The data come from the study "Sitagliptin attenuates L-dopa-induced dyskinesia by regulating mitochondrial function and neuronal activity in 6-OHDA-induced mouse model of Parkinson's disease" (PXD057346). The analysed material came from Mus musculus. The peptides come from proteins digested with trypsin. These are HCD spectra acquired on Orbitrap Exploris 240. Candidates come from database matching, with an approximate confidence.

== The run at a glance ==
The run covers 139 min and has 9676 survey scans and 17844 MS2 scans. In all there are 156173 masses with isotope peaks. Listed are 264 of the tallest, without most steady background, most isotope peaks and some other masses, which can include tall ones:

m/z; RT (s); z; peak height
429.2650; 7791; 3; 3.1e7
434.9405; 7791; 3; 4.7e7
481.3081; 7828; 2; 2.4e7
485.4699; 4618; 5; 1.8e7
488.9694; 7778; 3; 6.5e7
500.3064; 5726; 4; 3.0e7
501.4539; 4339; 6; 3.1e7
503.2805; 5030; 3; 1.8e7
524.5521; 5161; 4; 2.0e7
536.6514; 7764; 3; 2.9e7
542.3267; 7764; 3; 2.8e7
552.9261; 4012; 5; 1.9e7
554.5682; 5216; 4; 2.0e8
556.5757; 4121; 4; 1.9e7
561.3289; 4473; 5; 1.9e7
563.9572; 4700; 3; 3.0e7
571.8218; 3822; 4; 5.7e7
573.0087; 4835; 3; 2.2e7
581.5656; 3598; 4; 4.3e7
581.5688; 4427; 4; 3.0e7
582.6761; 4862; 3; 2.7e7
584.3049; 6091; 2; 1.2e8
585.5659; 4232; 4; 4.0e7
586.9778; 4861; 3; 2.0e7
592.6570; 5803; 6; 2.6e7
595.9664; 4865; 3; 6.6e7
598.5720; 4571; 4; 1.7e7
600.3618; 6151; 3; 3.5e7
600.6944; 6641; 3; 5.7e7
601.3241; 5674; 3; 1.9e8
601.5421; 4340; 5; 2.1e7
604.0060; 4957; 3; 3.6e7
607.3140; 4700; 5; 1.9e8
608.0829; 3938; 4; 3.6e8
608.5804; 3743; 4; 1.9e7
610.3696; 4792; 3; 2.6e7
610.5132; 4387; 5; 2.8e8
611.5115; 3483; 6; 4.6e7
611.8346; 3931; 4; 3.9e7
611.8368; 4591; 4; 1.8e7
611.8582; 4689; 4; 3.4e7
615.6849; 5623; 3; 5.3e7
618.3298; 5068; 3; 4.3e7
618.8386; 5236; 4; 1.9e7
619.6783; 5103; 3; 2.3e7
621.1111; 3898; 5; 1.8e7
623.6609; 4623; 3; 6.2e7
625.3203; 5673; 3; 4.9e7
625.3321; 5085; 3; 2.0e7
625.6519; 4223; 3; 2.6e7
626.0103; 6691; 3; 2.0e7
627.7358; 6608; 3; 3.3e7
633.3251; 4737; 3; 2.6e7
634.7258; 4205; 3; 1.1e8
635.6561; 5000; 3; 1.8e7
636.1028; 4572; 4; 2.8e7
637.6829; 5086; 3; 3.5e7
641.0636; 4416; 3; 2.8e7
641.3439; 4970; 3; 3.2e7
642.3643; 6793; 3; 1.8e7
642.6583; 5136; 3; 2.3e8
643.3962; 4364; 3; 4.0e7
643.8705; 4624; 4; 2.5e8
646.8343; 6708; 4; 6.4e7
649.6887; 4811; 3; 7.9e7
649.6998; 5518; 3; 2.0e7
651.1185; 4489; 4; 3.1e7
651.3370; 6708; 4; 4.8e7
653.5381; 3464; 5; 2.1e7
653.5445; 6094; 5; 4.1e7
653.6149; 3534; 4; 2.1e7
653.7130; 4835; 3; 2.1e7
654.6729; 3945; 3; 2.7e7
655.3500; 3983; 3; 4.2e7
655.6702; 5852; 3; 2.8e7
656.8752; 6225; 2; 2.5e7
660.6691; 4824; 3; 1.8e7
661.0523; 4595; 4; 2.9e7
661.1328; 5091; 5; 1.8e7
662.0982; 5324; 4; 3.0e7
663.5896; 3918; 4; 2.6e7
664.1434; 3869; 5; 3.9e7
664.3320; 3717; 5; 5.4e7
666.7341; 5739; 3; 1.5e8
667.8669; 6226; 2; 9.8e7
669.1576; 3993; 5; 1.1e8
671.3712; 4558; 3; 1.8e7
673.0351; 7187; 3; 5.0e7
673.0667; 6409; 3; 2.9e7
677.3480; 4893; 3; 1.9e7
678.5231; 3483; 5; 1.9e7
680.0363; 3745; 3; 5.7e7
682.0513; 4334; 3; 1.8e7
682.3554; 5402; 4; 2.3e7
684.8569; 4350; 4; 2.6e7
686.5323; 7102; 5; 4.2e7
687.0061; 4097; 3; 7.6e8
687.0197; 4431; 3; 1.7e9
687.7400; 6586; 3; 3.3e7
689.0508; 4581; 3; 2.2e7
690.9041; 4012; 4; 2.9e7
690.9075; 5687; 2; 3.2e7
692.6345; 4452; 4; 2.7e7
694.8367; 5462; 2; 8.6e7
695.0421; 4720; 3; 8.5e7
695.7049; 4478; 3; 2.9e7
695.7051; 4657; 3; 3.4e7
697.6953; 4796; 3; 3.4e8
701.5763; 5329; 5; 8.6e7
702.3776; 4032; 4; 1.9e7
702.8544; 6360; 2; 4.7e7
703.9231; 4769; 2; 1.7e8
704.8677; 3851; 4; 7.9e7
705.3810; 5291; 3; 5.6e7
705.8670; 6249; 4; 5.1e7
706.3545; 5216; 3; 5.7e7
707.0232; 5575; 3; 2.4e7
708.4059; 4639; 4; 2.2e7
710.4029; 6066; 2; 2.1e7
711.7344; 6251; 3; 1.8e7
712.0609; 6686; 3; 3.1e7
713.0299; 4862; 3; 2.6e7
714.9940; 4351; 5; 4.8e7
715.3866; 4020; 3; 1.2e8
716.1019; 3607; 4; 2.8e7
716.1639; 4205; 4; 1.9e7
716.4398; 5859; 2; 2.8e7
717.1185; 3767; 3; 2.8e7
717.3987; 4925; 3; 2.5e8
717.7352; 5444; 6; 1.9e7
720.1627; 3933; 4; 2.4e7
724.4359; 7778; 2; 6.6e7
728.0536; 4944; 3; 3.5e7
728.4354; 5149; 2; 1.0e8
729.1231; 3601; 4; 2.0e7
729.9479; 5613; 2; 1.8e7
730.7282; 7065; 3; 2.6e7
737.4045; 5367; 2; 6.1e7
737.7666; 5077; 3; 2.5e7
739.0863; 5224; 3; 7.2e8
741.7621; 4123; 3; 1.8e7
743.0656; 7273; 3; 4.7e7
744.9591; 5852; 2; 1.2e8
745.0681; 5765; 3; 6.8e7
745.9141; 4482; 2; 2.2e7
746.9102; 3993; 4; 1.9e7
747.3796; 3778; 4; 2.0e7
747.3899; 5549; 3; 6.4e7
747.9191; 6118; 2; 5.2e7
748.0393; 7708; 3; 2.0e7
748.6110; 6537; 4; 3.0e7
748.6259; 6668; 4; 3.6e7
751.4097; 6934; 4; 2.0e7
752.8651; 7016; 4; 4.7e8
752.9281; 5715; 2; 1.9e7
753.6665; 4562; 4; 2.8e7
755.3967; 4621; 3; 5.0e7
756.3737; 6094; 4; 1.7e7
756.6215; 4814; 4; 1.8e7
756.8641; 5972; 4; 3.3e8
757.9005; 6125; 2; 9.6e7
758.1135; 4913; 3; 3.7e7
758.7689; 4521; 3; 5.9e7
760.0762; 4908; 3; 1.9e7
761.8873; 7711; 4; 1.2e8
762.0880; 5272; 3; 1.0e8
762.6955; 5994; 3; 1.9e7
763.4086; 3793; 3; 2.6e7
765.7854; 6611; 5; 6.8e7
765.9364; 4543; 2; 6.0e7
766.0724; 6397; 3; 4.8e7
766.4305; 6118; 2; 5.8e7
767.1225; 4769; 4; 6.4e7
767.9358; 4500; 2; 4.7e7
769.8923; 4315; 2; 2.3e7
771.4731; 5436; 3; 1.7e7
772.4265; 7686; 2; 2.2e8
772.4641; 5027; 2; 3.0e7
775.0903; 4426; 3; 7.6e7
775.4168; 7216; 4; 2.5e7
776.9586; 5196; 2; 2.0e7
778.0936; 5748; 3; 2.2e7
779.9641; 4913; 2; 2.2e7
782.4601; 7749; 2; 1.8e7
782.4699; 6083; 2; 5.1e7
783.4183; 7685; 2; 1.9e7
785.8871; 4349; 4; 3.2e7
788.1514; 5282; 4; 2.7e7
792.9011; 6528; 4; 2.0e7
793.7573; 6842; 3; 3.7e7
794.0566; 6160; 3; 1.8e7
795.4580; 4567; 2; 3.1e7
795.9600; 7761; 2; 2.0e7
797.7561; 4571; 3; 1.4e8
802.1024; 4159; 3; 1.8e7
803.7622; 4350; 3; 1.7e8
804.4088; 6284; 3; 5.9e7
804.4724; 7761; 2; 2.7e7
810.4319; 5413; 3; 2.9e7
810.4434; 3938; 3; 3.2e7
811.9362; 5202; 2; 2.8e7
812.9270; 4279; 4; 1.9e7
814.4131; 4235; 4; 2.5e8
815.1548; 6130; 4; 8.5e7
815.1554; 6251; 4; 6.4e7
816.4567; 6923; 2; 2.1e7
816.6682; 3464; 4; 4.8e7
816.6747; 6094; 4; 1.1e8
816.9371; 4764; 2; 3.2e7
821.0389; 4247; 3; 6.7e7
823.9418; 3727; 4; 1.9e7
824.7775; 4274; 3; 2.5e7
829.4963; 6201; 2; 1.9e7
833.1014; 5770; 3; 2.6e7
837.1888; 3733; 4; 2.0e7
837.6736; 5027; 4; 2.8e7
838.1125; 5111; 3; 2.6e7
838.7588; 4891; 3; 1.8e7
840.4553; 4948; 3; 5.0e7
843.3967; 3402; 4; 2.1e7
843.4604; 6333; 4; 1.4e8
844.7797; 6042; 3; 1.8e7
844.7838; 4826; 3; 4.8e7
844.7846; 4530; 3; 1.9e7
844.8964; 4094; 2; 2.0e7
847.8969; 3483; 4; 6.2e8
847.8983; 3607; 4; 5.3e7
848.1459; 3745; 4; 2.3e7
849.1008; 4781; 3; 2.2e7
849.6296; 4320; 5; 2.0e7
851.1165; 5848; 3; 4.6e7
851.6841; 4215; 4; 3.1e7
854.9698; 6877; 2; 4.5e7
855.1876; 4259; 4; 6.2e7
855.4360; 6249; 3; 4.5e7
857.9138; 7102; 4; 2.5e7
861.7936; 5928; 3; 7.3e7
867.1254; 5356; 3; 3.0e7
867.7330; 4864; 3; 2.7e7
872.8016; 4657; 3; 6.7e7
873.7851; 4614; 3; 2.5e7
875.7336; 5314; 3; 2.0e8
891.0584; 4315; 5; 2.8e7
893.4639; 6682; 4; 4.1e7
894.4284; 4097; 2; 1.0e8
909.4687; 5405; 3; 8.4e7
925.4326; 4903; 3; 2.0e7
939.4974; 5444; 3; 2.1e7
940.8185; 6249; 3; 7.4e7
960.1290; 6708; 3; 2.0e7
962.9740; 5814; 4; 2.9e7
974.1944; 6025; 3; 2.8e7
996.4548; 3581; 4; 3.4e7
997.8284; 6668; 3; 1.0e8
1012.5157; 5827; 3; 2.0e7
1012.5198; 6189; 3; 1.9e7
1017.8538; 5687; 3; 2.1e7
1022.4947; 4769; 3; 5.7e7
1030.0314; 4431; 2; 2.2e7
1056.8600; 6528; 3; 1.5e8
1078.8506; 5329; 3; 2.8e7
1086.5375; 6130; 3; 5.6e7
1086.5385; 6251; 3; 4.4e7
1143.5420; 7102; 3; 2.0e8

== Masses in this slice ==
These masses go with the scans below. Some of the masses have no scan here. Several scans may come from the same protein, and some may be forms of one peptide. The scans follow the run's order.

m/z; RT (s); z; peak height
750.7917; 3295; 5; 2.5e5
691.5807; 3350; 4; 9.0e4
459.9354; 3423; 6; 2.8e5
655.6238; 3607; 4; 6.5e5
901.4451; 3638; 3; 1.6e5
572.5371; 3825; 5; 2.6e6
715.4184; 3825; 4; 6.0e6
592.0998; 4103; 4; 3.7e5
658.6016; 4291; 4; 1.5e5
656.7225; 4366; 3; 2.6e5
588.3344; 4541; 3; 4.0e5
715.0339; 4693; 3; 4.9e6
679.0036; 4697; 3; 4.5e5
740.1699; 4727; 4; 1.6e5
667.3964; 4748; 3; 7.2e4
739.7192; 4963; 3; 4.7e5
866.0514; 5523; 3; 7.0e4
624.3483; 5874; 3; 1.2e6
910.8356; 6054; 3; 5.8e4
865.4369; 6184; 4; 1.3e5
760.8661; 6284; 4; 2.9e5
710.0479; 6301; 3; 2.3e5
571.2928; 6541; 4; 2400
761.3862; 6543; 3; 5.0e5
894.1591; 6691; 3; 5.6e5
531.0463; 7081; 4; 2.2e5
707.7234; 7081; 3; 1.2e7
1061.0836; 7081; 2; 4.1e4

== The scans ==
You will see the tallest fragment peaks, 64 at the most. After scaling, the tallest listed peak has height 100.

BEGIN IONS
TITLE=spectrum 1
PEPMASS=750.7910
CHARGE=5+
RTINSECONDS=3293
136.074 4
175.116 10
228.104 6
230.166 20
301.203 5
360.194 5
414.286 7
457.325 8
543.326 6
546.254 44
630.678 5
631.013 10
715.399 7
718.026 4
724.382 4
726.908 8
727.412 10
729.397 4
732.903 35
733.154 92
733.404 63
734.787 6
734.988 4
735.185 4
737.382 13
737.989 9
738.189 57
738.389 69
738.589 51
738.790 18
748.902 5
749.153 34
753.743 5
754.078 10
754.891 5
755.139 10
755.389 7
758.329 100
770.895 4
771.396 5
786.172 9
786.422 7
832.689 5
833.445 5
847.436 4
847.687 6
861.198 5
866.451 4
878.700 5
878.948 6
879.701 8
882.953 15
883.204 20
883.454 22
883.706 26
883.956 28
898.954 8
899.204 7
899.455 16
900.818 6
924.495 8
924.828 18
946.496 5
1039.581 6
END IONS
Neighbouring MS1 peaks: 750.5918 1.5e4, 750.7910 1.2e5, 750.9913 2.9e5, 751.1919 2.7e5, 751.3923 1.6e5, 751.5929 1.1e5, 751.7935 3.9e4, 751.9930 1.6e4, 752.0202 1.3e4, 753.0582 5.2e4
Peptide: (+229.16)-ALETM(+15.99)NK(+229.16)YDLSGRPLNIK(+229.16)EDPDGENAR [highly likely, 90%]
From: Myelin expression factor 2 (Myef2, Q8C854)
Fragment annotation: y7 (758.329), y5 (546.254), cleaved tag (230.166), b12++ (899.455), y18+++ (737.382), y1 (175.116), b5-CH4SO (727.412), precursor-CH4SO^5 (737.989), y14++ (898.954), b2 (414.286), b3 (543.326), b9++ M+1 (771.396), y3 (360.194), b1 (301.203), immonium Y (136.074), b9++ (770.895)

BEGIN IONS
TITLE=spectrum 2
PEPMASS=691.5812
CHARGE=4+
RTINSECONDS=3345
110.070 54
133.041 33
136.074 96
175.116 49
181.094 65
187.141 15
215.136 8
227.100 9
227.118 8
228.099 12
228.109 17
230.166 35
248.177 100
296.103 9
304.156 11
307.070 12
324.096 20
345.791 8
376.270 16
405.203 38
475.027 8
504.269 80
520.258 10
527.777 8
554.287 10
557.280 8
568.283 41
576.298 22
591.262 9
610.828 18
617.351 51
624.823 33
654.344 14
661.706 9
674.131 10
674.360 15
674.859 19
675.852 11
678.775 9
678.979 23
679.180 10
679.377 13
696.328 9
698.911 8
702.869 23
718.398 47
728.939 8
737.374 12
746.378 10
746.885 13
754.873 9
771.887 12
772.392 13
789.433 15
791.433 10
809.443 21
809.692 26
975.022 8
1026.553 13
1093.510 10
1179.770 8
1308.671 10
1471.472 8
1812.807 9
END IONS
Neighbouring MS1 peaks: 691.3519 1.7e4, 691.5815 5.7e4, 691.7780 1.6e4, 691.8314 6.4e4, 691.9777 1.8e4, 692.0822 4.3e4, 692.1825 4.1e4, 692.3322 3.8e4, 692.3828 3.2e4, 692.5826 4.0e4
Peptide: (+229.16)-YC(+57.02)PPC(+57.02)HVSVELVGSC(+57.02)ATLVTER [highly likely, 90%]
From: Exopolyphosphatase PRUNE1 (Prune1, Q8BIW1)
Fragment annotation: immonium Y (136.074), y4 (504.269), immonium H (110.070), y5 (617.351), y1 (175.116), y6 (718.398), y3 (405.203), cleaved tag (230.166), immonium C(cam) (133.041), y7 (789.433), y2 (304.156), y10 (1093.510), int. PPC(+57.02)HV (591.262)

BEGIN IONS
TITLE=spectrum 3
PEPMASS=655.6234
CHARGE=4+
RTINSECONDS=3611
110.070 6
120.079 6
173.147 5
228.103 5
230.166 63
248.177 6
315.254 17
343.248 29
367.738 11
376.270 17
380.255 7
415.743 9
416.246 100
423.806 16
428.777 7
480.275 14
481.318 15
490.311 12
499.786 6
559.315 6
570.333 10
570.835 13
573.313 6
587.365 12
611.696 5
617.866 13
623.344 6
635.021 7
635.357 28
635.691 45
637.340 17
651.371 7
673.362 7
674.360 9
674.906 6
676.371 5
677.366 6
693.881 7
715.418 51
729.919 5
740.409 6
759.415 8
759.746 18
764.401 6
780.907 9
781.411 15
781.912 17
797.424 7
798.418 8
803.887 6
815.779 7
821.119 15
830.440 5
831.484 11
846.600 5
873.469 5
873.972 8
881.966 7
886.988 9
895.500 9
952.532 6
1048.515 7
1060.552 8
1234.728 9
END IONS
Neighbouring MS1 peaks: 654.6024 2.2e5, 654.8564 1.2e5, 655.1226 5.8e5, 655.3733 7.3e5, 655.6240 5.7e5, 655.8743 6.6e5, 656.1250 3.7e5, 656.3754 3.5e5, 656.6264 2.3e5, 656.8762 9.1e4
Peptide: (+229.16)-EK(+229.16)NQWQLSADDLK(+229.16)K(+229.16) [highly likely, 90%]
From: 2',3'-cyclic-nucleotide 3'-phosphodiesterase (Cnp, P16330)
Fragment annotation: cleaved tag (230.166), y12+++ M+1 (635.691), y12+++ (635.357), y1 (376.270), y3++ (423.806), y4++ (481.318), y7++ (617.866), y10++ (831.484), y11++ (895.500), y7 (1234.728), y11-NH3++ (886.988), precursor-NH3++++ (651.371), y12++ (952.532), y3 (846.600), y9-NH3++ (729.919)

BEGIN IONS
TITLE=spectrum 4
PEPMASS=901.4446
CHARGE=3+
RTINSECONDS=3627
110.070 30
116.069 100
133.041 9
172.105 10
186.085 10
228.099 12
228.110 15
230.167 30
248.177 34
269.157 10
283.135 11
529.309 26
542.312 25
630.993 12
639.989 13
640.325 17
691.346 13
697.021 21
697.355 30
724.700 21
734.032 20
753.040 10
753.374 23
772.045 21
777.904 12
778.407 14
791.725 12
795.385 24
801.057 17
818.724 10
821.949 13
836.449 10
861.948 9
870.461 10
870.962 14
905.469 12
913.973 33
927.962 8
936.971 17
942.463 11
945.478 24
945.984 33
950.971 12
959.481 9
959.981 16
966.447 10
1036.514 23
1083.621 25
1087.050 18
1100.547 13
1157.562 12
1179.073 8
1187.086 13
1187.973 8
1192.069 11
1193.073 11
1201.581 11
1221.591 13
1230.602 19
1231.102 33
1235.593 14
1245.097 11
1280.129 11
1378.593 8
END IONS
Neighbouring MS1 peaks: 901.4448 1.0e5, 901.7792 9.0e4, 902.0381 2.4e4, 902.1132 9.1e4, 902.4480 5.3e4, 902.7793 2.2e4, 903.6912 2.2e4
Peptide: (+229.16)-ALDRVLADRTAC(+57.02)VSC(+57.02)PGQGGSSVP [highly likely, 90%]
From: Diacylglycerol lipase-beta (Daglb, Q91WC9)
Fragment annotation: y1 (116.069), cleaved tag (230.167), b3 (529.309), b8 (1083.621), b8++ (542.312), b17++ (1036.514), b15++ M+1 (959.981), b14-NH3++ (870.962), b12-NH3++ M+1 (778.407), b22-H2O++ (1235.593), b18++ (1100.547), b12-NH3++ (777.904), b20++ (1157.562), b15-NH3++ (950.971), int. PGQ (283.135), b21-H2O++ (1192.069), b14-H2O++ (870.461), immonium C(cam) (133.041), b15++ (959.481)

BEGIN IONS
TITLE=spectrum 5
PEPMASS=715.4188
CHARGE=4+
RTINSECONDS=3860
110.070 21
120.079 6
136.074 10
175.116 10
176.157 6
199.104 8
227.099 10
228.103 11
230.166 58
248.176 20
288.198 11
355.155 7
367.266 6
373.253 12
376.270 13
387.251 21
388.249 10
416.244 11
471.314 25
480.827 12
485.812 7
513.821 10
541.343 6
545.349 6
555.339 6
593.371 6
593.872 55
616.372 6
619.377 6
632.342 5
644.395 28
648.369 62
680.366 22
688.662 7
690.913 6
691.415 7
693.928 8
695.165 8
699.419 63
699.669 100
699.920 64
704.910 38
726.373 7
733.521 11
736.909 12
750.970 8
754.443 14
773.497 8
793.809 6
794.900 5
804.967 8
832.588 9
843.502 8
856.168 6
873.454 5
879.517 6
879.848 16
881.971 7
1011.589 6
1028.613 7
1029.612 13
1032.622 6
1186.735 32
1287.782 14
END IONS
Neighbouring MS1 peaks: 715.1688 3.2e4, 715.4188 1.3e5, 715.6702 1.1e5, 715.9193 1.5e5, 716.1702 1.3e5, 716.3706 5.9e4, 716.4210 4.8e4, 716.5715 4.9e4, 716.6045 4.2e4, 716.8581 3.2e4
Peptide: (+229.16)-WK(+229.16)PVGM(+15.99)ADLVTPEQVK(+229.16)K(+229.16) [almost certain, 99%]
From: Auxilin (Dnajc6, Q80TZ3)
Fragment annotation: precursor-CH4SO++++ M+1 (699.669), precursor-CH4SO++++ M+2 (699.920), precursor-CH4SO++++ (699.419), cleaved tag (230.166), y6++ (593.872), y6 (1186.735), y7++ (644.395), b8++ (680.366), b2++ (387.251), y7 (1287.782), y1 (376.270), b9++ (736.909), y4++ (480.827), b1 (416.244), y2 (733.521), a1 (388.249), b5++ (513.821), y3 (832.588), b2 (773.497), y8++ (693.928), y11++ (843.502), int. PEQ (355.155), y2++ (367.266), y5++ (545.349)

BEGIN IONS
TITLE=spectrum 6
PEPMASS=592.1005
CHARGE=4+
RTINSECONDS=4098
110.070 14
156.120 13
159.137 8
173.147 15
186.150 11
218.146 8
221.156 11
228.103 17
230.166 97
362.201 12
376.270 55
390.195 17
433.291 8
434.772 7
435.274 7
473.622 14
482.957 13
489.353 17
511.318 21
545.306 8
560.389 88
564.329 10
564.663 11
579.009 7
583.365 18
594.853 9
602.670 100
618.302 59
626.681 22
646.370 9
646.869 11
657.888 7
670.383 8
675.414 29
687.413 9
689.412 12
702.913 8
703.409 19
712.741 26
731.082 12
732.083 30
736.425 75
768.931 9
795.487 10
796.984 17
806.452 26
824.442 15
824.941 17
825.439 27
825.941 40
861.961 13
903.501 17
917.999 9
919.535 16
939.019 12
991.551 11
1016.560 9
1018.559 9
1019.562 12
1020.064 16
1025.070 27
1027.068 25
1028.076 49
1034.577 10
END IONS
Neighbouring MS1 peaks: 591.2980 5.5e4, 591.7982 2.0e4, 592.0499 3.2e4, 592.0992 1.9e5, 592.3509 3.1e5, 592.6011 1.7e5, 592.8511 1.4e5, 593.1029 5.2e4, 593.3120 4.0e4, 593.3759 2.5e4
Peptide: (+229.16)-C(+57.02)LDK(+229.16)NK(+229.16)LMDALK(+229.16) [almost certain, 99%]
From: Vacuolar protein sorting-associated protein 35 (Vps35, Q9EQH3)
Fragment annotation: b9+++ (602.670), cleaved tag (230.166), y3 (560.389), b3 (618.302), y1 (376.270), y4 (675.414), y5 (806.452), y9+++ (583.365), b1 (390.195), y2 (489.353), b9++ (903.501), y6 (919.535), b6+++ (482.957), a1 (362.201), b10++ (939.019), b8+++ M+1 (564.663), b8+++ (564.329), b5++ (545.306)

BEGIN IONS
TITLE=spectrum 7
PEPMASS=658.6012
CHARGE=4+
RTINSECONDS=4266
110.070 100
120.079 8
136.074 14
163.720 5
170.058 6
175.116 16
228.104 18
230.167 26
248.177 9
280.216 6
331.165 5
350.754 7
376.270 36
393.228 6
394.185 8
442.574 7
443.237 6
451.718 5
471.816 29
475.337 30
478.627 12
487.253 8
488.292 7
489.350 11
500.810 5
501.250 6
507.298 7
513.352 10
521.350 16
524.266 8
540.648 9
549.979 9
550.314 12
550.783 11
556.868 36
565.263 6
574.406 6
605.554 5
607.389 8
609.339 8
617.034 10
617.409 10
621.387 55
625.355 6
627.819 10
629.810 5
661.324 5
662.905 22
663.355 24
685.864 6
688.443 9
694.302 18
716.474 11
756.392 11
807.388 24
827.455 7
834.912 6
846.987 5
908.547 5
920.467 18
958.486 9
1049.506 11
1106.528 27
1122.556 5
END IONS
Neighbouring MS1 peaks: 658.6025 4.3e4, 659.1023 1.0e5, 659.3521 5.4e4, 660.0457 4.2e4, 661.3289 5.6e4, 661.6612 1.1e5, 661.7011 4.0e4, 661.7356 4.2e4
Peptide: (+229.16)-K(+229.16)LIEVAEM(+15.99)HGELIEFNER [almost certain, 99%]
From: Sorting nexin-29 (Snx29, Q9D3S3)
Fragment annotation: immonium H (110.070), b7++ (621.387), b6++ (556.868), b4++ (471.816), y9 (1106.528), cleaved tag (230.167), y6 (807.388), y7 (920.467), y5 (694.302), y1 (175.116), b5++ (521.350), y8 (1049.506), immonium F (120.079), b2++ (350.754), y4 (565.263)

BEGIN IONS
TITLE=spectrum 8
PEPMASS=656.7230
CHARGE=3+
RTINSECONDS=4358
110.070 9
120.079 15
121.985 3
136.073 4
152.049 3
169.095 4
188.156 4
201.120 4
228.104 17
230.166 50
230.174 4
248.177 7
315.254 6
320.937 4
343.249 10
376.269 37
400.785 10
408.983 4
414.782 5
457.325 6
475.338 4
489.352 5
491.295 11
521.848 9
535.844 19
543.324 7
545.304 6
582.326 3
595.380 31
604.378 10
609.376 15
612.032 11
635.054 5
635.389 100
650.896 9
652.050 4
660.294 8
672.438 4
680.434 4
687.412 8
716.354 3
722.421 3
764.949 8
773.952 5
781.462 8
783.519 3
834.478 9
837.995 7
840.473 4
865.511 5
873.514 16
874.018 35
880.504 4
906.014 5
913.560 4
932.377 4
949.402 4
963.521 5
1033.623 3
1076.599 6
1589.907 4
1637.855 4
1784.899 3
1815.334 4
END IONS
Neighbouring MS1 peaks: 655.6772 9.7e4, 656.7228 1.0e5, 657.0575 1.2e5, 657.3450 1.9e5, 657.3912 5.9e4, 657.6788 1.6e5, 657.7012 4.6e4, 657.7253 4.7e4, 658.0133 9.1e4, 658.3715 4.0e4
Peptide: (+229.16)-IQK(+229.16)LEFM(+15.99)LDK(+229.16) [almost certain, 99%]
From: PDZ domain-containing protein 8 (Pdzd8, B9EJ80)
Fragment annotation: precursor-CH4SO+++ (635.389), cleaved tag (230.166), y1 (376.269), b5++ (535.844), immonium F (120.079), b6++ (609.376), y2 (491.295), y3 (604.378), b1 (343.249), y5-CH4SO (834.478), y4-CH4SO (687.412), y7-CH4SO (1076.599), a1 (315.254), b3++ (414.782), y6-CH4SO (963.521)

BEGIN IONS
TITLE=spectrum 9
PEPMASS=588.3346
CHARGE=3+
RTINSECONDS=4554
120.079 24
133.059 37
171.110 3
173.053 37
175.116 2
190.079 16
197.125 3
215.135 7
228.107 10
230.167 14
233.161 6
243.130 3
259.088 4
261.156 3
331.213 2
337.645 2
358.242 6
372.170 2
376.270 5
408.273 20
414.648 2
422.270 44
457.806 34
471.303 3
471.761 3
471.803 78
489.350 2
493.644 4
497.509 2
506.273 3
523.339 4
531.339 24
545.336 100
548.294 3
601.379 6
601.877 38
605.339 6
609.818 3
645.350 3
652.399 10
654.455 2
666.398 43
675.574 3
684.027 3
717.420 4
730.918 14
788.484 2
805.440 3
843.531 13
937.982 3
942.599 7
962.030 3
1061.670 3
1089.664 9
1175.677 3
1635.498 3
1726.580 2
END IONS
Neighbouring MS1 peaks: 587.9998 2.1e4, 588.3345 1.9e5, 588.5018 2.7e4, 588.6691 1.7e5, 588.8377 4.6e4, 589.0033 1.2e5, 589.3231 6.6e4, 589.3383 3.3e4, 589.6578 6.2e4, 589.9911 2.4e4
Peptide: (+229.16)-K(+229.16)AGQVFLEELGN [almost certain, 99%]
From: 2',3'-cyclic-nucleotide 3'-phosphodiesterase (Cnp, P16330)
Fragment annotation: b6++ (545.336), b5++ (471.803), b4++ (422.270), b8++ (666.398), b7++ (601.877), y1 (133.059), y2-NH3 (173.053), immonium F (120.079), y2 (190.079), b9++ (730.918), cleaved tag (230.167), b4 (843.531), b6 (1089.664), b5 (942.599), int. LE-CO (215.135), int. FL-CO (233.161), b3++ (358.242), int. EE (259.088), int. LG (171.110), a6 (1061.670), int. FL (261.156), int. LE (243.130), int. LEE (372.170)

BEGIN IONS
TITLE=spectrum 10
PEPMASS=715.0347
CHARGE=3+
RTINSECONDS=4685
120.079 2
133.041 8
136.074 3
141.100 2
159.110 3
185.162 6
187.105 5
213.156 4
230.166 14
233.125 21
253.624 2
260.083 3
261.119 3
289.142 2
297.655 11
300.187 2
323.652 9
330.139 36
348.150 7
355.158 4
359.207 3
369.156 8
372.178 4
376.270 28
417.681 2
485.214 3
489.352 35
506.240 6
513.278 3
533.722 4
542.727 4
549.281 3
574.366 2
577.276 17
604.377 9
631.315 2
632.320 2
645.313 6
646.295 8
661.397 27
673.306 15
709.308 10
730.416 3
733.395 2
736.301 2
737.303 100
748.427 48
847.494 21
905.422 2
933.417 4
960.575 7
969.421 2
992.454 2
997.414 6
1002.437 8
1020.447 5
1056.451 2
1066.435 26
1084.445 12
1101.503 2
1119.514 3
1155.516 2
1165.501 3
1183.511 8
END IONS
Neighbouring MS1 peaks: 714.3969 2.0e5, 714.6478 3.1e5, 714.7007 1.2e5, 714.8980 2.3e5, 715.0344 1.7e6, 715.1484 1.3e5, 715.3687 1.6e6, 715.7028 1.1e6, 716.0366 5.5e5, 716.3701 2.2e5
Peptide: (+229.16)-EM(+15.99)AC(+57.02)PYSVLVSGDIK(+229.16) [almost certain, 99%]
From: Protein FAM98B (Fam98b, Q80VD1)
Fragment annotation: b4 (737.303), y5 (748.427), int. PYS-H2O (330.139), y2 (489.352), y1 (376.270), y4 (661.397), b7-H2O (1066.435), y6 (847.494), int. PY-CO (233.125), b3 (577.276), b4-CH4SO (673.306), cleaved tag (230.166), b7 (1084.445), a4 (709.308), y3 (604.377), b8 (1183.511), immonium C(cam) (133.041), y7 (960.575), int. PYS (348.150), b6 (997.414), int. VL-CO (185.162), b2 (506.240), b7-CH4SO (1020.447), int. SV (187.105), int. VL (213.156), b6-CH4SO (933.417), int. PY (261.119), b8-H2O (1165.501), immonium Y (136.074), b1 (359.207), int. SGD (260.083), b8-CH4SO (1119.514), int. SV-CO (159.110), a3 (549.281), y5-H2O (730.416), b3-CH4SO (513.278), a6 (969.421), int. SVL (300.187), a8 (1155.516), a7 (1056.451)

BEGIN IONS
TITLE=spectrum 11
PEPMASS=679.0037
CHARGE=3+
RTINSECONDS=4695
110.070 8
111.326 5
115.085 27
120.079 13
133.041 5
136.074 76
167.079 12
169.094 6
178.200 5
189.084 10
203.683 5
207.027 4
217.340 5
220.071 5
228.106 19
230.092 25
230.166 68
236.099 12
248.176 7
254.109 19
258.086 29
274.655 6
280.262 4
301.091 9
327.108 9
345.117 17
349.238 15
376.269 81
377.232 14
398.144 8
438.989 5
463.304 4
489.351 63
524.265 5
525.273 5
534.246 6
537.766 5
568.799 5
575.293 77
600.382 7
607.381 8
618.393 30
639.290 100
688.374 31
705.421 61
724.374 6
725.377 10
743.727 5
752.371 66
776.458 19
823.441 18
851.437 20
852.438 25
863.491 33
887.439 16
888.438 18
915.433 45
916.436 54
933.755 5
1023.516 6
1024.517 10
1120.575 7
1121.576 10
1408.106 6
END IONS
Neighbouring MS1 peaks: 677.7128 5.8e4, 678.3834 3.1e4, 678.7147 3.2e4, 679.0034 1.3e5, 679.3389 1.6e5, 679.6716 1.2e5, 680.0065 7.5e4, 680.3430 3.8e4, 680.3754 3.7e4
Peptide: (+229.16)-FM(+15.99)DLYPC(+57.02)SASELK(+229.16) [almost certain, 99%]
From: Cleavage stimulation factor subunit 3 (Cstf3, Q99LI7)
Fragment annotation: b3 (639.290), y1 (376.269), b3-CH4SO (575.293), immonium Y (136.074), cleaved tag (230.166), b4 (752.371), y2 (489.351), y4 (705.421), b5 (915.433), y6 (863.491), b4-CH4SO (688.374), y3 (618.393), int. PC(+57.02) (258.086), int. PC(+57.02)-CO (230.092), b5-CH4SO (851.437), y5 (776.458), int. PC(+57.02)S (345.117), a5 (887.439), a1 (349.238), b1 (377.232), immonium F (120.079), int. PC(+57.02)S-H2O (327.108), y8 (1120.575), y3-H2O (600.382), a4 (724.374), y7 (1023.516), immonium C(cam) (133.041), b2 (524.265)

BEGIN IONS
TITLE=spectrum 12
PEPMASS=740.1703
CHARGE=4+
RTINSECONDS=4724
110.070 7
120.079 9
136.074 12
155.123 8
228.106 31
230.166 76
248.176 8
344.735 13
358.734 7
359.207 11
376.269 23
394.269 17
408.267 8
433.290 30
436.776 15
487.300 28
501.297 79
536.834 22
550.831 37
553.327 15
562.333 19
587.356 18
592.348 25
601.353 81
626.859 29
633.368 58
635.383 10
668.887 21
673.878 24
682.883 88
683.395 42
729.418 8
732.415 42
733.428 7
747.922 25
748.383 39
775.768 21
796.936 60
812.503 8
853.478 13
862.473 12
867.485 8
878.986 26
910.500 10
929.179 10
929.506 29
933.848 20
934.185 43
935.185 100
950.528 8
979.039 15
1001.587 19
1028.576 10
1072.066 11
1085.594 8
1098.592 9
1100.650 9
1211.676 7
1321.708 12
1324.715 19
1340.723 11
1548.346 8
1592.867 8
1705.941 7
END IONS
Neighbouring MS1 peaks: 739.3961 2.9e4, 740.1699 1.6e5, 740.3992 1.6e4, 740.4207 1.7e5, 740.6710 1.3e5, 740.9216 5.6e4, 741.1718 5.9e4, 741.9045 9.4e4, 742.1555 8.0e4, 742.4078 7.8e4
Peptide: (+229.16)-EK(+229.16)VGEVTYVELFK(+229.16)DAEGK(+229.16) [almost certain, 99%]
From: Myelin expression factor 2 (Myef2, Q8C854)
Fragment annotation: b8++ (682.883), b7++ (601.353), b5++ (501.297), cleaved tag (230.166), b10++ (796.936), y4 (633.368), y8++ (683.395), b9++ (732.415), b6++ (550.831), y2 (433.290), y12++ (929.506), y7++ (626.859), y11++ (878.986), y9++ (747.922), b7-H2O++ (592.348), b8-H2O++ (673.878), y1 (376.269), b14+++ (775.768), b5 (1001.587), y3 (562.333), y13++ (979.039), b4++ (436.776), y6++ (553.327), b11++ (853.478), immonium Y (136.074), b1 (359.207), y15++ (1072.066), immonium F (120.079), b6 (1100.650), b10 (1592.867), b3++ (408.267), b2++ (358.734), b11 (1705.941), int. LFK(+229.16)D (733.428)

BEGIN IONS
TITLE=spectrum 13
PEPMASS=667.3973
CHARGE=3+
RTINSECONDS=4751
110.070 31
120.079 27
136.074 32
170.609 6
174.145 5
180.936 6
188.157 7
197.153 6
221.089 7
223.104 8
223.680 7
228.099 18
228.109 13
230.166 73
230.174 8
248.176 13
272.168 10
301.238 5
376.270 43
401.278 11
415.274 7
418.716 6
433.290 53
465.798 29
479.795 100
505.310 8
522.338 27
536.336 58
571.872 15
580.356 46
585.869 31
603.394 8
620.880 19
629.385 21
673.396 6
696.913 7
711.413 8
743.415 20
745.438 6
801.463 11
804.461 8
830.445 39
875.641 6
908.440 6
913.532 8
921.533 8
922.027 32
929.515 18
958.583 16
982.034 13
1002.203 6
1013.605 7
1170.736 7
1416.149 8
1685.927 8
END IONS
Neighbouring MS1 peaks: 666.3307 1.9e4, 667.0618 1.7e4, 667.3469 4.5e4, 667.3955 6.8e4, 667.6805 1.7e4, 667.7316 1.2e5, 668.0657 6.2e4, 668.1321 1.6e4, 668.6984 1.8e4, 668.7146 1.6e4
Peptide: (+229.16)-EK(+229.16)LELVSYFGK(+229.16) [almost certain, 99%]
From: 2',3'-cyclic-nucleotide 3'-phosphodiesterase (Cnp, P16330)
Fragment annotation: b4++ (479.795), cleaved tag (230.166), b5++ (536.336), y2 (433.290), y3 (580.356), y1 (376.270), y5 (830.445), immonium Y (136.074), b6++ (585.869), immonium F (120.079), b7++ (629.385), y4 (743.415), y6 (929.515), b4 (958.583), b6 (1170.736), b3++ (415.274)

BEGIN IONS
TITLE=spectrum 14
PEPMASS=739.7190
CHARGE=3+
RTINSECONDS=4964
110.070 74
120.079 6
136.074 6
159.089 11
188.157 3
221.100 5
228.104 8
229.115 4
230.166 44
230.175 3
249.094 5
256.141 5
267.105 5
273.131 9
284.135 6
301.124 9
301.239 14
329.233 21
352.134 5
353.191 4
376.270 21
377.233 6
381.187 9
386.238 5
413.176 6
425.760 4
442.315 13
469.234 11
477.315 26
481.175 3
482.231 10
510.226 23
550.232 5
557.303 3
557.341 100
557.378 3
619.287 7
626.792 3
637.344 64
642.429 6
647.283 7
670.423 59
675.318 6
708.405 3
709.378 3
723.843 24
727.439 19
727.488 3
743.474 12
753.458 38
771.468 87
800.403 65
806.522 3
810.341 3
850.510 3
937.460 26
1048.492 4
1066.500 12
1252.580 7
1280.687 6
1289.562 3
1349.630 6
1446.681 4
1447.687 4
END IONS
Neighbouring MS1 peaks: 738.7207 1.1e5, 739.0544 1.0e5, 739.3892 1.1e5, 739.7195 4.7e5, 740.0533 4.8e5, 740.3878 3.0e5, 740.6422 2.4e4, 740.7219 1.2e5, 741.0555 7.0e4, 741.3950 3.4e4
Peptide: (+229.16)-VIDLTPPWEHYC(+57.02)TK(+229.16) [almost certain, 99%]
From: Auxilin (Dnajc6, Q80TZ3)
Fragment annotation: b3 (557.341), b5 (771.468), immonium H (110.070), y4 (800.403), y3 (637.344), b4 (670.423), cleaved tag (230.166), b5-H2O (753.458), y2 (477.315), y5 (937.460), y9++ (723.843), int. PPWE (510.226), b1 (329.233), y1 (376.270), a1 (301.239), b2 (442.315), a5 (743.474), y6 (1066.500), immonium W (159.089), y5++ (469.234), int. TPPW (482.231), int. HY-CO (273.131), int. PPW (381.187), int. HY (301.124), y7 (1252.580), int. PPWEH (647.283), y8 (1349.630), a4 (642.429), y8++ (675.318), b9 (1280.687), int. PW (284.135), immonium Y (136.074), int. PWE (413.176), int. EH-H2O (249.094), int. PW-CO (256.141), int. EH (267.105), int. PWEH (550.232), y9 M+1 (1447.687), y9 (1446.681), int. ID (229.115), y6-H2O (1048.492), int. PPWEHY (810.341), b10++ (709.378), y7++ (626.792), b6-H2O (850.510)

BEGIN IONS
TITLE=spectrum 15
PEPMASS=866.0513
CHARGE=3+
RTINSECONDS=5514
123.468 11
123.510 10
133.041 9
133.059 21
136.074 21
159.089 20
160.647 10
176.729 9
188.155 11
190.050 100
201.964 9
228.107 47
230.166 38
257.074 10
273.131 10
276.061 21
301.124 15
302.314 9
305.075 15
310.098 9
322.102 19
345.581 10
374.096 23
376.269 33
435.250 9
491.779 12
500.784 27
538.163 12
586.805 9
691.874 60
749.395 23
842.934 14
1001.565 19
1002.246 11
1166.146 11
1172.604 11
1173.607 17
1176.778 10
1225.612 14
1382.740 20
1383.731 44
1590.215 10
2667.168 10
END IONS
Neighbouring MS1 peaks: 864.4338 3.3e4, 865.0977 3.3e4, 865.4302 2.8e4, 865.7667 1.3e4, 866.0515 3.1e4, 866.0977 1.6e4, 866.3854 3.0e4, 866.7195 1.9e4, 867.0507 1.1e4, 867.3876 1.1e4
Peptide: (+42.01)-M(+15.99)DC(+57.02)YTANWNPLGDSAFYRK(+229.16) [highly likely, 90%]
From: Vacuolar protein sorting-associated protein 16 homolog (Vps16, Q920Q4)
Fragment annotation: b1 (190.050), y10++ (691.874), cleaved tag (230.166), y1 (376.269), y6++ (500.784), immonium Y (136.074), y10 (1382.740), immonium W (159.089), y8 M+1 (1173.607), b2 (305.075), y6-H2O++ (491.779), y8 (1172.604), y8++ (586.805), immonium C(cam) (133.041)

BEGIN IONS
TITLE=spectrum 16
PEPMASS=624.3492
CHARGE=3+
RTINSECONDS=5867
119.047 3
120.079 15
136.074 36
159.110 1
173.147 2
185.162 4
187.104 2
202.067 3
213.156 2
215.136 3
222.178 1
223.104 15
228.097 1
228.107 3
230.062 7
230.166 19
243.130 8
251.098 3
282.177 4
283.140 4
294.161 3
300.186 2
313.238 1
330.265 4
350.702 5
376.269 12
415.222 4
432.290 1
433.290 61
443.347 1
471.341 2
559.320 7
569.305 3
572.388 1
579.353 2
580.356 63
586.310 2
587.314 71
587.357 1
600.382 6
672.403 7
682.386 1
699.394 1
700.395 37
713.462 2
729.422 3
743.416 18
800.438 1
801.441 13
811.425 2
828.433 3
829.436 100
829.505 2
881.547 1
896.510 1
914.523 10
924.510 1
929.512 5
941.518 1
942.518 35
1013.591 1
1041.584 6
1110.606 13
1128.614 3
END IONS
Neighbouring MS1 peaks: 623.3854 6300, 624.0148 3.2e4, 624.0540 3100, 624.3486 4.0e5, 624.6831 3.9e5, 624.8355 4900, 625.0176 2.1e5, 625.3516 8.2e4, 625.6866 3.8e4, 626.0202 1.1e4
Relative to scan 13, the neutral mass is about 129.14 Da lighter. The peaks in common include that scan's y1, y2, y3, y4 and y6. Shifted by that mass, divided by the ion's charge: that scan's b3++ to 350.702, b4 to 829.436, b4++ to 415.222, b6 to 1041.584.
Peptide: (+229.16)-EK(+100.02)LELVSYFGK(+229.16) [highly likely, 90%]
From: 2',3'-cyclic-nucleotide 3'-phosphodiesterase (Cnp, P16330)
Fragment annotation: b4 (829.436), b2 (587.314), y3 (580.356), y2 (433.290), b3 (700.395), immonium Y (136.074), b5 (942.518), cleaved tag (230.166), y4 (743.416), immonium F (120.079), int. SY-CO (223.104), b7-H2O (1110.606), a4 (801.441), y1 (376.269), a5 (914.523), int. LE (243.130), a3 (672.403), a2 (559.320), b6 (1041.584), b3++ (350.702), y6 (929.512), int. LVS-H2O (282.177), int. LV-CO (185.162), b4++ (415.222), int. LE-CO (215.136), b2++ (294.161), int. SY (251.098), b2-H2O (569.305), b7 (1128.614), int. LVS (300.186), int. VS (187.104), b4-H2O (811.425), int. LV (213.156), int. VS-CO (159.110), a6 (1013.591), b5-H2O (924.510), b3-H2O (682.386)

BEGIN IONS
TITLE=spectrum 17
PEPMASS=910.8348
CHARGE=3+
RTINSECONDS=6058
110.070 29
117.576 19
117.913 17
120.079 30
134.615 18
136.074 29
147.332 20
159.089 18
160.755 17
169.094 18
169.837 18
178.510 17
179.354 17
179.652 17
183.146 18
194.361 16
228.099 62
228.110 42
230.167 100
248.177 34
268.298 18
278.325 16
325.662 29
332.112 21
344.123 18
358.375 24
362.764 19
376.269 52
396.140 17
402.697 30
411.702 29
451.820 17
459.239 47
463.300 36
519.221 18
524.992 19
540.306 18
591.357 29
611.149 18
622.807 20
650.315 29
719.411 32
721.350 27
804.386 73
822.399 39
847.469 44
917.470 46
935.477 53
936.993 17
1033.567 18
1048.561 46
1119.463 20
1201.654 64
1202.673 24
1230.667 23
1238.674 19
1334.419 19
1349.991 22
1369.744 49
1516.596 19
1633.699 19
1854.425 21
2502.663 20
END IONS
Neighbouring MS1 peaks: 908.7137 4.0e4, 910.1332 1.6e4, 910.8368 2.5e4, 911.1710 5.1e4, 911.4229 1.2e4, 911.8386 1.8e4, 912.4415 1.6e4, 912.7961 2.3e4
Peptide: HAAQELATLLLSLPAPASVQQQSK(+229.16) [almost certain, 99%]
From: E3 ubiquitin-protein ligase UBR4 (Ubr4, A2AN08)
Fragment annotation: cleaved tag (230.167), b8-H2O (804.386), y9 (1201.654), b9 (935.477), y1 (376.269), y11 (1369.744), b9-H2O++ (459.239), b10 (1048.561), b9-H2O (917.470), y5 (847.469), b8 (822.399), y2 (463.300), y4 (719.411), b8-H2O++ (402.697), immonium H (110.070), b6 (650.315), b8++ (411.702), y3 (591.357), b6++ (325.662), b7 (721.350), b12-H2O (1230.667), y7 (1033.567), b5-H2O (519.221), int. PA (169.094)

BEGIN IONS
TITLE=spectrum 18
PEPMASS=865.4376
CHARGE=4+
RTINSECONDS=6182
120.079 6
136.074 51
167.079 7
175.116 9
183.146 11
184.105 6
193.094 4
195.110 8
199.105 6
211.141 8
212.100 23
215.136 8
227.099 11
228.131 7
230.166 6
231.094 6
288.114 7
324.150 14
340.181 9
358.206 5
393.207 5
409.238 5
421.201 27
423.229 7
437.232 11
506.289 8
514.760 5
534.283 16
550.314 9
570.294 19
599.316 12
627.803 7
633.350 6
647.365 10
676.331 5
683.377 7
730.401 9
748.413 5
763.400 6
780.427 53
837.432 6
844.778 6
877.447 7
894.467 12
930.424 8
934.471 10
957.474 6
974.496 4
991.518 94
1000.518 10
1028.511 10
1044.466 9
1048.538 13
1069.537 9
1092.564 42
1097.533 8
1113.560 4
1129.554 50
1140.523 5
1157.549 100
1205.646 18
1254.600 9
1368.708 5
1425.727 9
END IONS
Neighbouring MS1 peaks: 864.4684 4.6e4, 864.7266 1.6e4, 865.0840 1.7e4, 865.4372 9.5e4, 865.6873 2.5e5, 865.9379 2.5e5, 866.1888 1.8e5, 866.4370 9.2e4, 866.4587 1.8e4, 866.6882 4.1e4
Peptide: INSQRPFNAEPPPELLTEGYITPNPIFFTR [almost certain, 99%]
From: Sulfite oxidase, mitochondrial (Suox, Q8R086)
Fragment annotation: b10 (1157.549), y8 (991.518), y6 (780.427), immonium Y (136.074), a10 (1129.554), y9 (1092.564), int. EPPP (421.201), int. PN (212.100), y4 (570.294), y10 (1205.646), int. PPPEL (534.283), int. EPP (324.150), y7 (894.467), b5 (599.316), int. PPEL (437.232), int. PI-CO (183.146), int. EP (227.099), int. PPPELL (647.365), b9 (1028.511), a9 (1000.518), int. PEL (340.181), b11 (1254.600), y1 (175.116), y12 (1425.727), int. PPELL (550.314), int. PP (195.110), int. LT (215.136), int. PI (211.141), y7-NH3 (877.447), int. TEG (288.114), y3 (423.229), b2 (228.131), b11++ (627.803), y5 (683.377), immonium F (120.079), int. TE (231.094), b8 (957.474), int. TP (199.105), y6-NH3 (763.400), int. PN-CO (184.105), b10-NH3 (1140.523), b9++ (514.760), y11 (1368.708), int. PIF (358.206), b12++ (676.331), y8-NH3 (974.496)

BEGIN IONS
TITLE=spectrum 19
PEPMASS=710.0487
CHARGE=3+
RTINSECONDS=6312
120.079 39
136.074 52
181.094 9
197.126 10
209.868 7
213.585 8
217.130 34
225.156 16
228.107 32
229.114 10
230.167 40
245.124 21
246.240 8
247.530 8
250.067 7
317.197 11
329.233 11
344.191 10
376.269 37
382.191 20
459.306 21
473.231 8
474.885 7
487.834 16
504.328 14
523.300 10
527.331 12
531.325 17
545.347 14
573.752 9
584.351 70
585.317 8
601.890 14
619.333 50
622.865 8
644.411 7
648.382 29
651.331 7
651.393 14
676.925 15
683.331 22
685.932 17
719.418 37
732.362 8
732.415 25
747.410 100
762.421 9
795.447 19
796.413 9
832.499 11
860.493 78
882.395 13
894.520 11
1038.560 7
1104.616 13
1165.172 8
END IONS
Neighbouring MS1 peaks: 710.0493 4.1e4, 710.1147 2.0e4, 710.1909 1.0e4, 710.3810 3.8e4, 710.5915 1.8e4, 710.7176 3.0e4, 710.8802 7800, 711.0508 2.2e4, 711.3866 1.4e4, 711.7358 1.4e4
Peptide: (+229.16)-SPIGYLPFVEIC(+57.02)M(+15.99)K(+229.16) [almost certain, 99%]
From: Vacuolar protein sorting-associated protein 16 homolog (Vps16, Q920Q4)
Fragment annotation: b5 (747.410), b6 (860.493), b4 (584.351), immonium Y (136.074), y3-CH4SO (619.333), cleaved tag (230.167), immonium F (120.079), a5 (719.418), y1 (376.269), y4-CH4SO (732.415), y3 (683.331), y2-CH4SO (459.306), b8 (1104.616), b3 (527.331), b1 (317.197), a6 (832.499), y2 (523.300), int. PFV (344.191), y4 (796.413), int. PFVE (473.231)

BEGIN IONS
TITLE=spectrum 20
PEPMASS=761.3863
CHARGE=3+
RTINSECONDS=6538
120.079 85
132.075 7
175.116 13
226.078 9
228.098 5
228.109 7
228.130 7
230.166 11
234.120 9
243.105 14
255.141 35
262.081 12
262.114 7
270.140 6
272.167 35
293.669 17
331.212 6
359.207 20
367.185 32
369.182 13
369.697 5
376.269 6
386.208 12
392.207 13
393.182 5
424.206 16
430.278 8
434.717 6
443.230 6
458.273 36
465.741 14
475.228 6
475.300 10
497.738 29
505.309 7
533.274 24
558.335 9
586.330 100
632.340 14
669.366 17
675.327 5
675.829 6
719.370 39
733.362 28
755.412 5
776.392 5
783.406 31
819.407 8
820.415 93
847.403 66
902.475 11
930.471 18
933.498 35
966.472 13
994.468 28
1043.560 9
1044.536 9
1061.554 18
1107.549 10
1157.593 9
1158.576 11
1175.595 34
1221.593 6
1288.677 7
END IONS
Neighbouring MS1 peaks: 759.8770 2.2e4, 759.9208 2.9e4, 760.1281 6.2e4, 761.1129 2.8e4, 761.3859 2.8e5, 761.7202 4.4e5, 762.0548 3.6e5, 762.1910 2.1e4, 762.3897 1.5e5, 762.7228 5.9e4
Peptide: (+229.16)-EVQM(+15.99)NFLNQLTSVFNPR [almost certain, 99%]
From: E3 ubiquitin-protein ligase UBR4 (Ubr4, A2AN08)
Fragment annotation: b3 (586.330), y7 (820.415), immonium F (120.079), b5 (847.403), y6 (719.370), b2 (458.273), y8 (933.498), y2 (272.167), y2-NH3 (255.141), y10 (1175.595), b5-CH4SO (783.406), b6 (994.468), b4 (733.362), y4 (533.274), b1 (359.207), b6-CH4SO (930.471), y9 (1061.554), b4-CH4SO (669.366), int. NQ (243.105), y5 (632.340), y1 (175.116), a6 (966.472), y3-NH3 (369.182), int. M(+15.99)N (262.081), y3 (386.208), cleaved tag (230.166), y10-NH3 (1158.576), b7 (1107.549), y9-NH3 (1044.536), y10-H2O (1157.593), a3 (558.335), b7-CH4SO (1043.560), int. NF-CO (234.120), a5 (819.407), a2 (430.278), int. NF (262.114), int. VQ (228.130), y11 (1288.677), b8 (1221.593), a1 (331.212)

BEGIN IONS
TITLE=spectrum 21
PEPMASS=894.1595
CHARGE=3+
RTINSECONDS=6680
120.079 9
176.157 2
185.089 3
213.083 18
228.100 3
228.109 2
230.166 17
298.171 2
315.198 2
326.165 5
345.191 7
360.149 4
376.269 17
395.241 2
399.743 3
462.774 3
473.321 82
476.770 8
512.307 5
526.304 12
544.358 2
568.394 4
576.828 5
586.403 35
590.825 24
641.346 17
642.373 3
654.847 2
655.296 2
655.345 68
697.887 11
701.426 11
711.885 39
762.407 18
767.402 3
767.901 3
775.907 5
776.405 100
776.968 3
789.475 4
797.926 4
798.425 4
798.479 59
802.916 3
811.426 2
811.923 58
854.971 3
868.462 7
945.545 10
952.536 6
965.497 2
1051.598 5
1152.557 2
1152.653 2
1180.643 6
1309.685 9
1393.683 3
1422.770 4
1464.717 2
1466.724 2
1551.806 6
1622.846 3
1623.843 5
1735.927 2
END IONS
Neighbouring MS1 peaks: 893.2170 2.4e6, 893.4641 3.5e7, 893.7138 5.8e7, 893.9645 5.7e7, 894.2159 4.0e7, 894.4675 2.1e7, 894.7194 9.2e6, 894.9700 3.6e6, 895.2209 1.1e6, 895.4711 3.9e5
Peptide: (+229.16)-DSK(+229.16)YVEELEALFPDLPK(+229.16) [almost certain, 99%]
From: Exopolyphosphatase PRUNE1 (Prune1, Q8BIW1)
Fragment annotation: b9++ (776.405), y2 (473.321), b7++ (655.345), y5 (798.479), b10++ (811.923), b8++ (711.885), y3 (586.403), b6++ (590.825), int. PD (213.083), y1 (376.269), cleaved tag (230.166), b5++ (526.304), y4 (701.426), y6 (945.545), b7 (1309.685), immonium F (120.079), b4++ (476.770), b1 (345.191), b11++ (868.462), b6 (1180.643), b9 (1551.806), b4 (952.536), int. PDL (326.165), b10 M+1 (1623.843), b5 (1051.598), int. FPD (360.149), b3 (789.475), y3-H2O (568.394), b8 (1422.770), b10 (1622.846), b10-H2O++ (802.916), b9-H2O++ M+1 (767.901), b9-H2O++ (767.402), int. PD-CO (185.089), y5++ (399.743), b3++ (395.241), b11 (1735.927), a6 (1152.653)

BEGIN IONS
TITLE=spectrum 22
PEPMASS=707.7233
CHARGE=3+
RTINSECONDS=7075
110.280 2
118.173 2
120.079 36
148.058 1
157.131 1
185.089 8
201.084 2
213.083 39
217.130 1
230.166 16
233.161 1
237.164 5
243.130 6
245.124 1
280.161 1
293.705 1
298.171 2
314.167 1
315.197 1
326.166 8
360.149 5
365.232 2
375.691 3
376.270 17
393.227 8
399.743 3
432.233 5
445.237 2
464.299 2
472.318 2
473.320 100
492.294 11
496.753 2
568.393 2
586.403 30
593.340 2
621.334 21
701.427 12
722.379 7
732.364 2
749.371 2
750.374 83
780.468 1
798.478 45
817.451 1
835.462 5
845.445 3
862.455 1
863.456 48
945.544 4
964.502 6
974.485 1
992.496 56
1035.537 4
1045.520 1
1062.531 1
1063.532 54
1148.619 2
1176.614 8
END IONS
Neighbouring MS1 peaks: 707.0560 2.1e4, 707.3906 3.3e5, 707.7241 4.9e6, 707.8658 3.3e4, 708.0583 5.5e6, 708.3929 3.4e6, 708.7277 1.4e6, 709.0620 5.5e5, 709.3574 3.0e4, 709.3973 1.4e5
Against scan 21, this peptide measures about 559.31 Da lighter. The peaks in common include that scan's y1, y2, y3, y4, y5, y5++ and y6. Shifted by that mass: scan 21's b4 to 393.227 (b1 here), b5 to 492.294 (b2 here), b6 to 621.334 (b3 here), b7 to 750.374 (b4 here), b8 to 863.456 (b5 here).
Peptide: (+229.16)-YVEELEALFPDLPK(+229.16) [almost certain, 99%]
From: Exopolyphosphatase PRUNE1 (Prune1, Q8BIW1)
Fragment annotation: y2 (473.320), b4 (750.374), b6 (992.496), b7 (1063.532), b5 (863.456), y5 (798.478), int. PD (213.083), immonium F (120.079), y3 (586.403), b3 (621.334), y1 (376.270), cleaved tag (230.166), y4 (701.427), b2 (492.294), b1 (393.227), int. PDL (326.166), b8 (1176.614), int. PD-CO (185.089), a4 (722.379), int. EL (243.130), a6 (964.502), a5 (835.462), y2++ (237.164), int. FPD (360.149), y6 (945.544), a7 (1035.537), b5-H2O (845.445), y5++ (399.743), b4-H2O (732.364), y3-H2O (568.393), int. EA (201.084), a1 (365.232), a3 (593.340), a8 (1148.619), a2 (464.299), y5-H2O (780.468), b6-H2O (974.485), int. FP-CO (217.130), b7-H2O (1045.520), int. FP (245.124), y3++ (293.705), int. LEA (314.167)

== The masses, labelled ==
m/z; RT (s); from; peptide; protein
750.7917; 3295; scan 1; (+229.16)-ALETM(+15.99)NK(+229.16)YDLSGRPLNIK(+229.16)EDPDGENAR; Myef2
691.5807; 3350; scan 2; (+229.16)-YC(+57.02)PPC(+57.02)HVSVELVGSC(+57.02)ATLVTER; Prune1
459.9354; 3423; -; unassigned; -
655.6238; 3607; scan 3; (+229.16)-EK(+229.16)NQWQLSADDLK(+229.16)K(+229.16); Cnp
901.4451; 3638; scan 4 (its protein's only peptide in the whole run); (+229.16)-ALDRVLADRTAC(+57.02)VSC(+57.02)PGQGGSSVP; Daglb (rests on one peptide)
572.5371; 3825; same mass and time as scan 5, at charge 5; (+229.16)-WK(+229.16)PVGM(+15.99)ADLVTPEQVK(+229.16)K(+229.16); Dnajc6
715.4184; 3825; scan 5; (+229.16)-WK(+229.16)PVGM(+15.99)ADLVTPEQVK(+229.16)K(+229.16); Dnajc6
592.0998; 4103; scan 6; (+229.16)-C(+57.02)LDK(+229.16)NK(+229.16)LMDALK(+229.16); Vps35
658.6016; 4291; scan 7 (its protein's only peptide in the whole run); (+229.16)-K(+229.16)LIEVAEM(+15.99)HGELIEFNER; Snx29 (rests on one peptide)
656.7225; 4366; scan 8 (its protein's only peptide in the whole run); (+229.16)-IQK(+229.16)LEFM(+15.99)LDK(+229.16); Pdzd8 (rests on one peptide)
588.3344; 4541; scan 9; (+229.16)-K(+229.16)AGQVFLEELGN; Cnp
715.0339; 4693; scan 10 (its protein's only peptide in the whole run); (+229.16)-EM(+15.99)AC(+57.02)PYSVLVSGDIK(+229.16); Fam98b (rests on one peptide)
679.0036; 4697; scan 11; (+229.16)-FM(+15.99)DLYPC(+57.02)SASELK(+229.16); Cstf3
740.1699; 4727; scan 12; (+229.16)-EK(+229.16)VGEVTYVELFK(+229.16)DAEGK(+229.16); Myef2
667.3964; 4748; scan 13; (+229.16)-EK(+229.16)LELVSYFGK(+229.16); Cnp
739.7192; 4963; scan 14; (+229.16)-VIDLTPPWEHYC(+57.02)TK(+229.16); Dnajc6
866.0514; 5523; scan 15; (+42.01)-M(+15.99)DC(+57.02)YTANWNPLGDSAFYRK(+229.16); Vps16
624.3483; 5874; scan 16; (+229.16)-EK(+100.02)LELVSYFGK(+229.16); Cnp
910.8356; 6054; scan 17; HAAQELATLLLSLPAPASVQQQSK(+229.16); Ubr4
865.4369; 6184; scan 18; INSQRPFNAEPPPELLTEGYITPNPIFFTR; Suox
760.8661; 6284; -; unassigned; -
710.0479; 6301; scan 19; (+229.16)-SPIGYLPFVEIC(+57.02)M(+15.99)K(+229.16); Vps16
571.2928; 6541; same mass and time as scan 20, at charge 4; (+229.16)-EVQM(+15.99)NFLNQLTSVFNPR; Ubr4
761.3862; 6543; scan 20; (+229.16)-EVQM(+15.99)NFLNQLTSVFNPR; Ubr4
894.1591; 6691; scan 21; (+229.16)-DSK(+229.16)YVEELEALFPDLPK(+229.16); Prune1
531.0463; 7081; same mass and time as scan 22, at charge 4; (+229.16)-YVEELEALFPDLPK(+229.16); Prune1
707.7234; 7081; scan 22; (+229.16)-YVEELEALFPDLPK(+229.16); Prune1
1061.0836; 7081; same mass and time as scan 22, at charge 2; (+229.16)-YVEELEALFPDLPK(+229.16); Prune1

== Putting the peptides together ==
- Scans 1 and 12: 2 peptides of Myelin expression factor 2 (Myef2, Q8C854). These scans cover residues 113-130 and 148-174 of its 591 residues.
- Scans 2, 21 and 22: 3 peptides of Exopolyphosphatase PRUNE1 (Prune1, Q8BIW1). These scans cover residues 134-155 and 194-210 of its 454 residues.
- Scans 3, 9, 13 and 16: 3 peptides of 2',3'-cyclic-nucleotide 3'-phosphodiesterase (Cnp, P16330). These scans cover residues 162-175, 203-214 and 233-243 of its 420 residues.
- Scans 5 and 14: 2 peptides of Auxilin (Dnajc6, Q80TZ3). These scans cover residues 396-409 and 876-892 of its 938 residues.
- Scans 15 and 19: 2 peptides of Vacuolar protein sorting-associated protein 16 homolog (Vps16, Q920Q4). These scans cover residues 1-19 and 752-765 of its 839 residues.
- Scans 17 and 20: 2 peptides of E3 ubiquitin-protein ligase UBR4 (Ubr4, A2AN08). These scans cover residues 188-204 and 2501-2524 of its 5180 residues.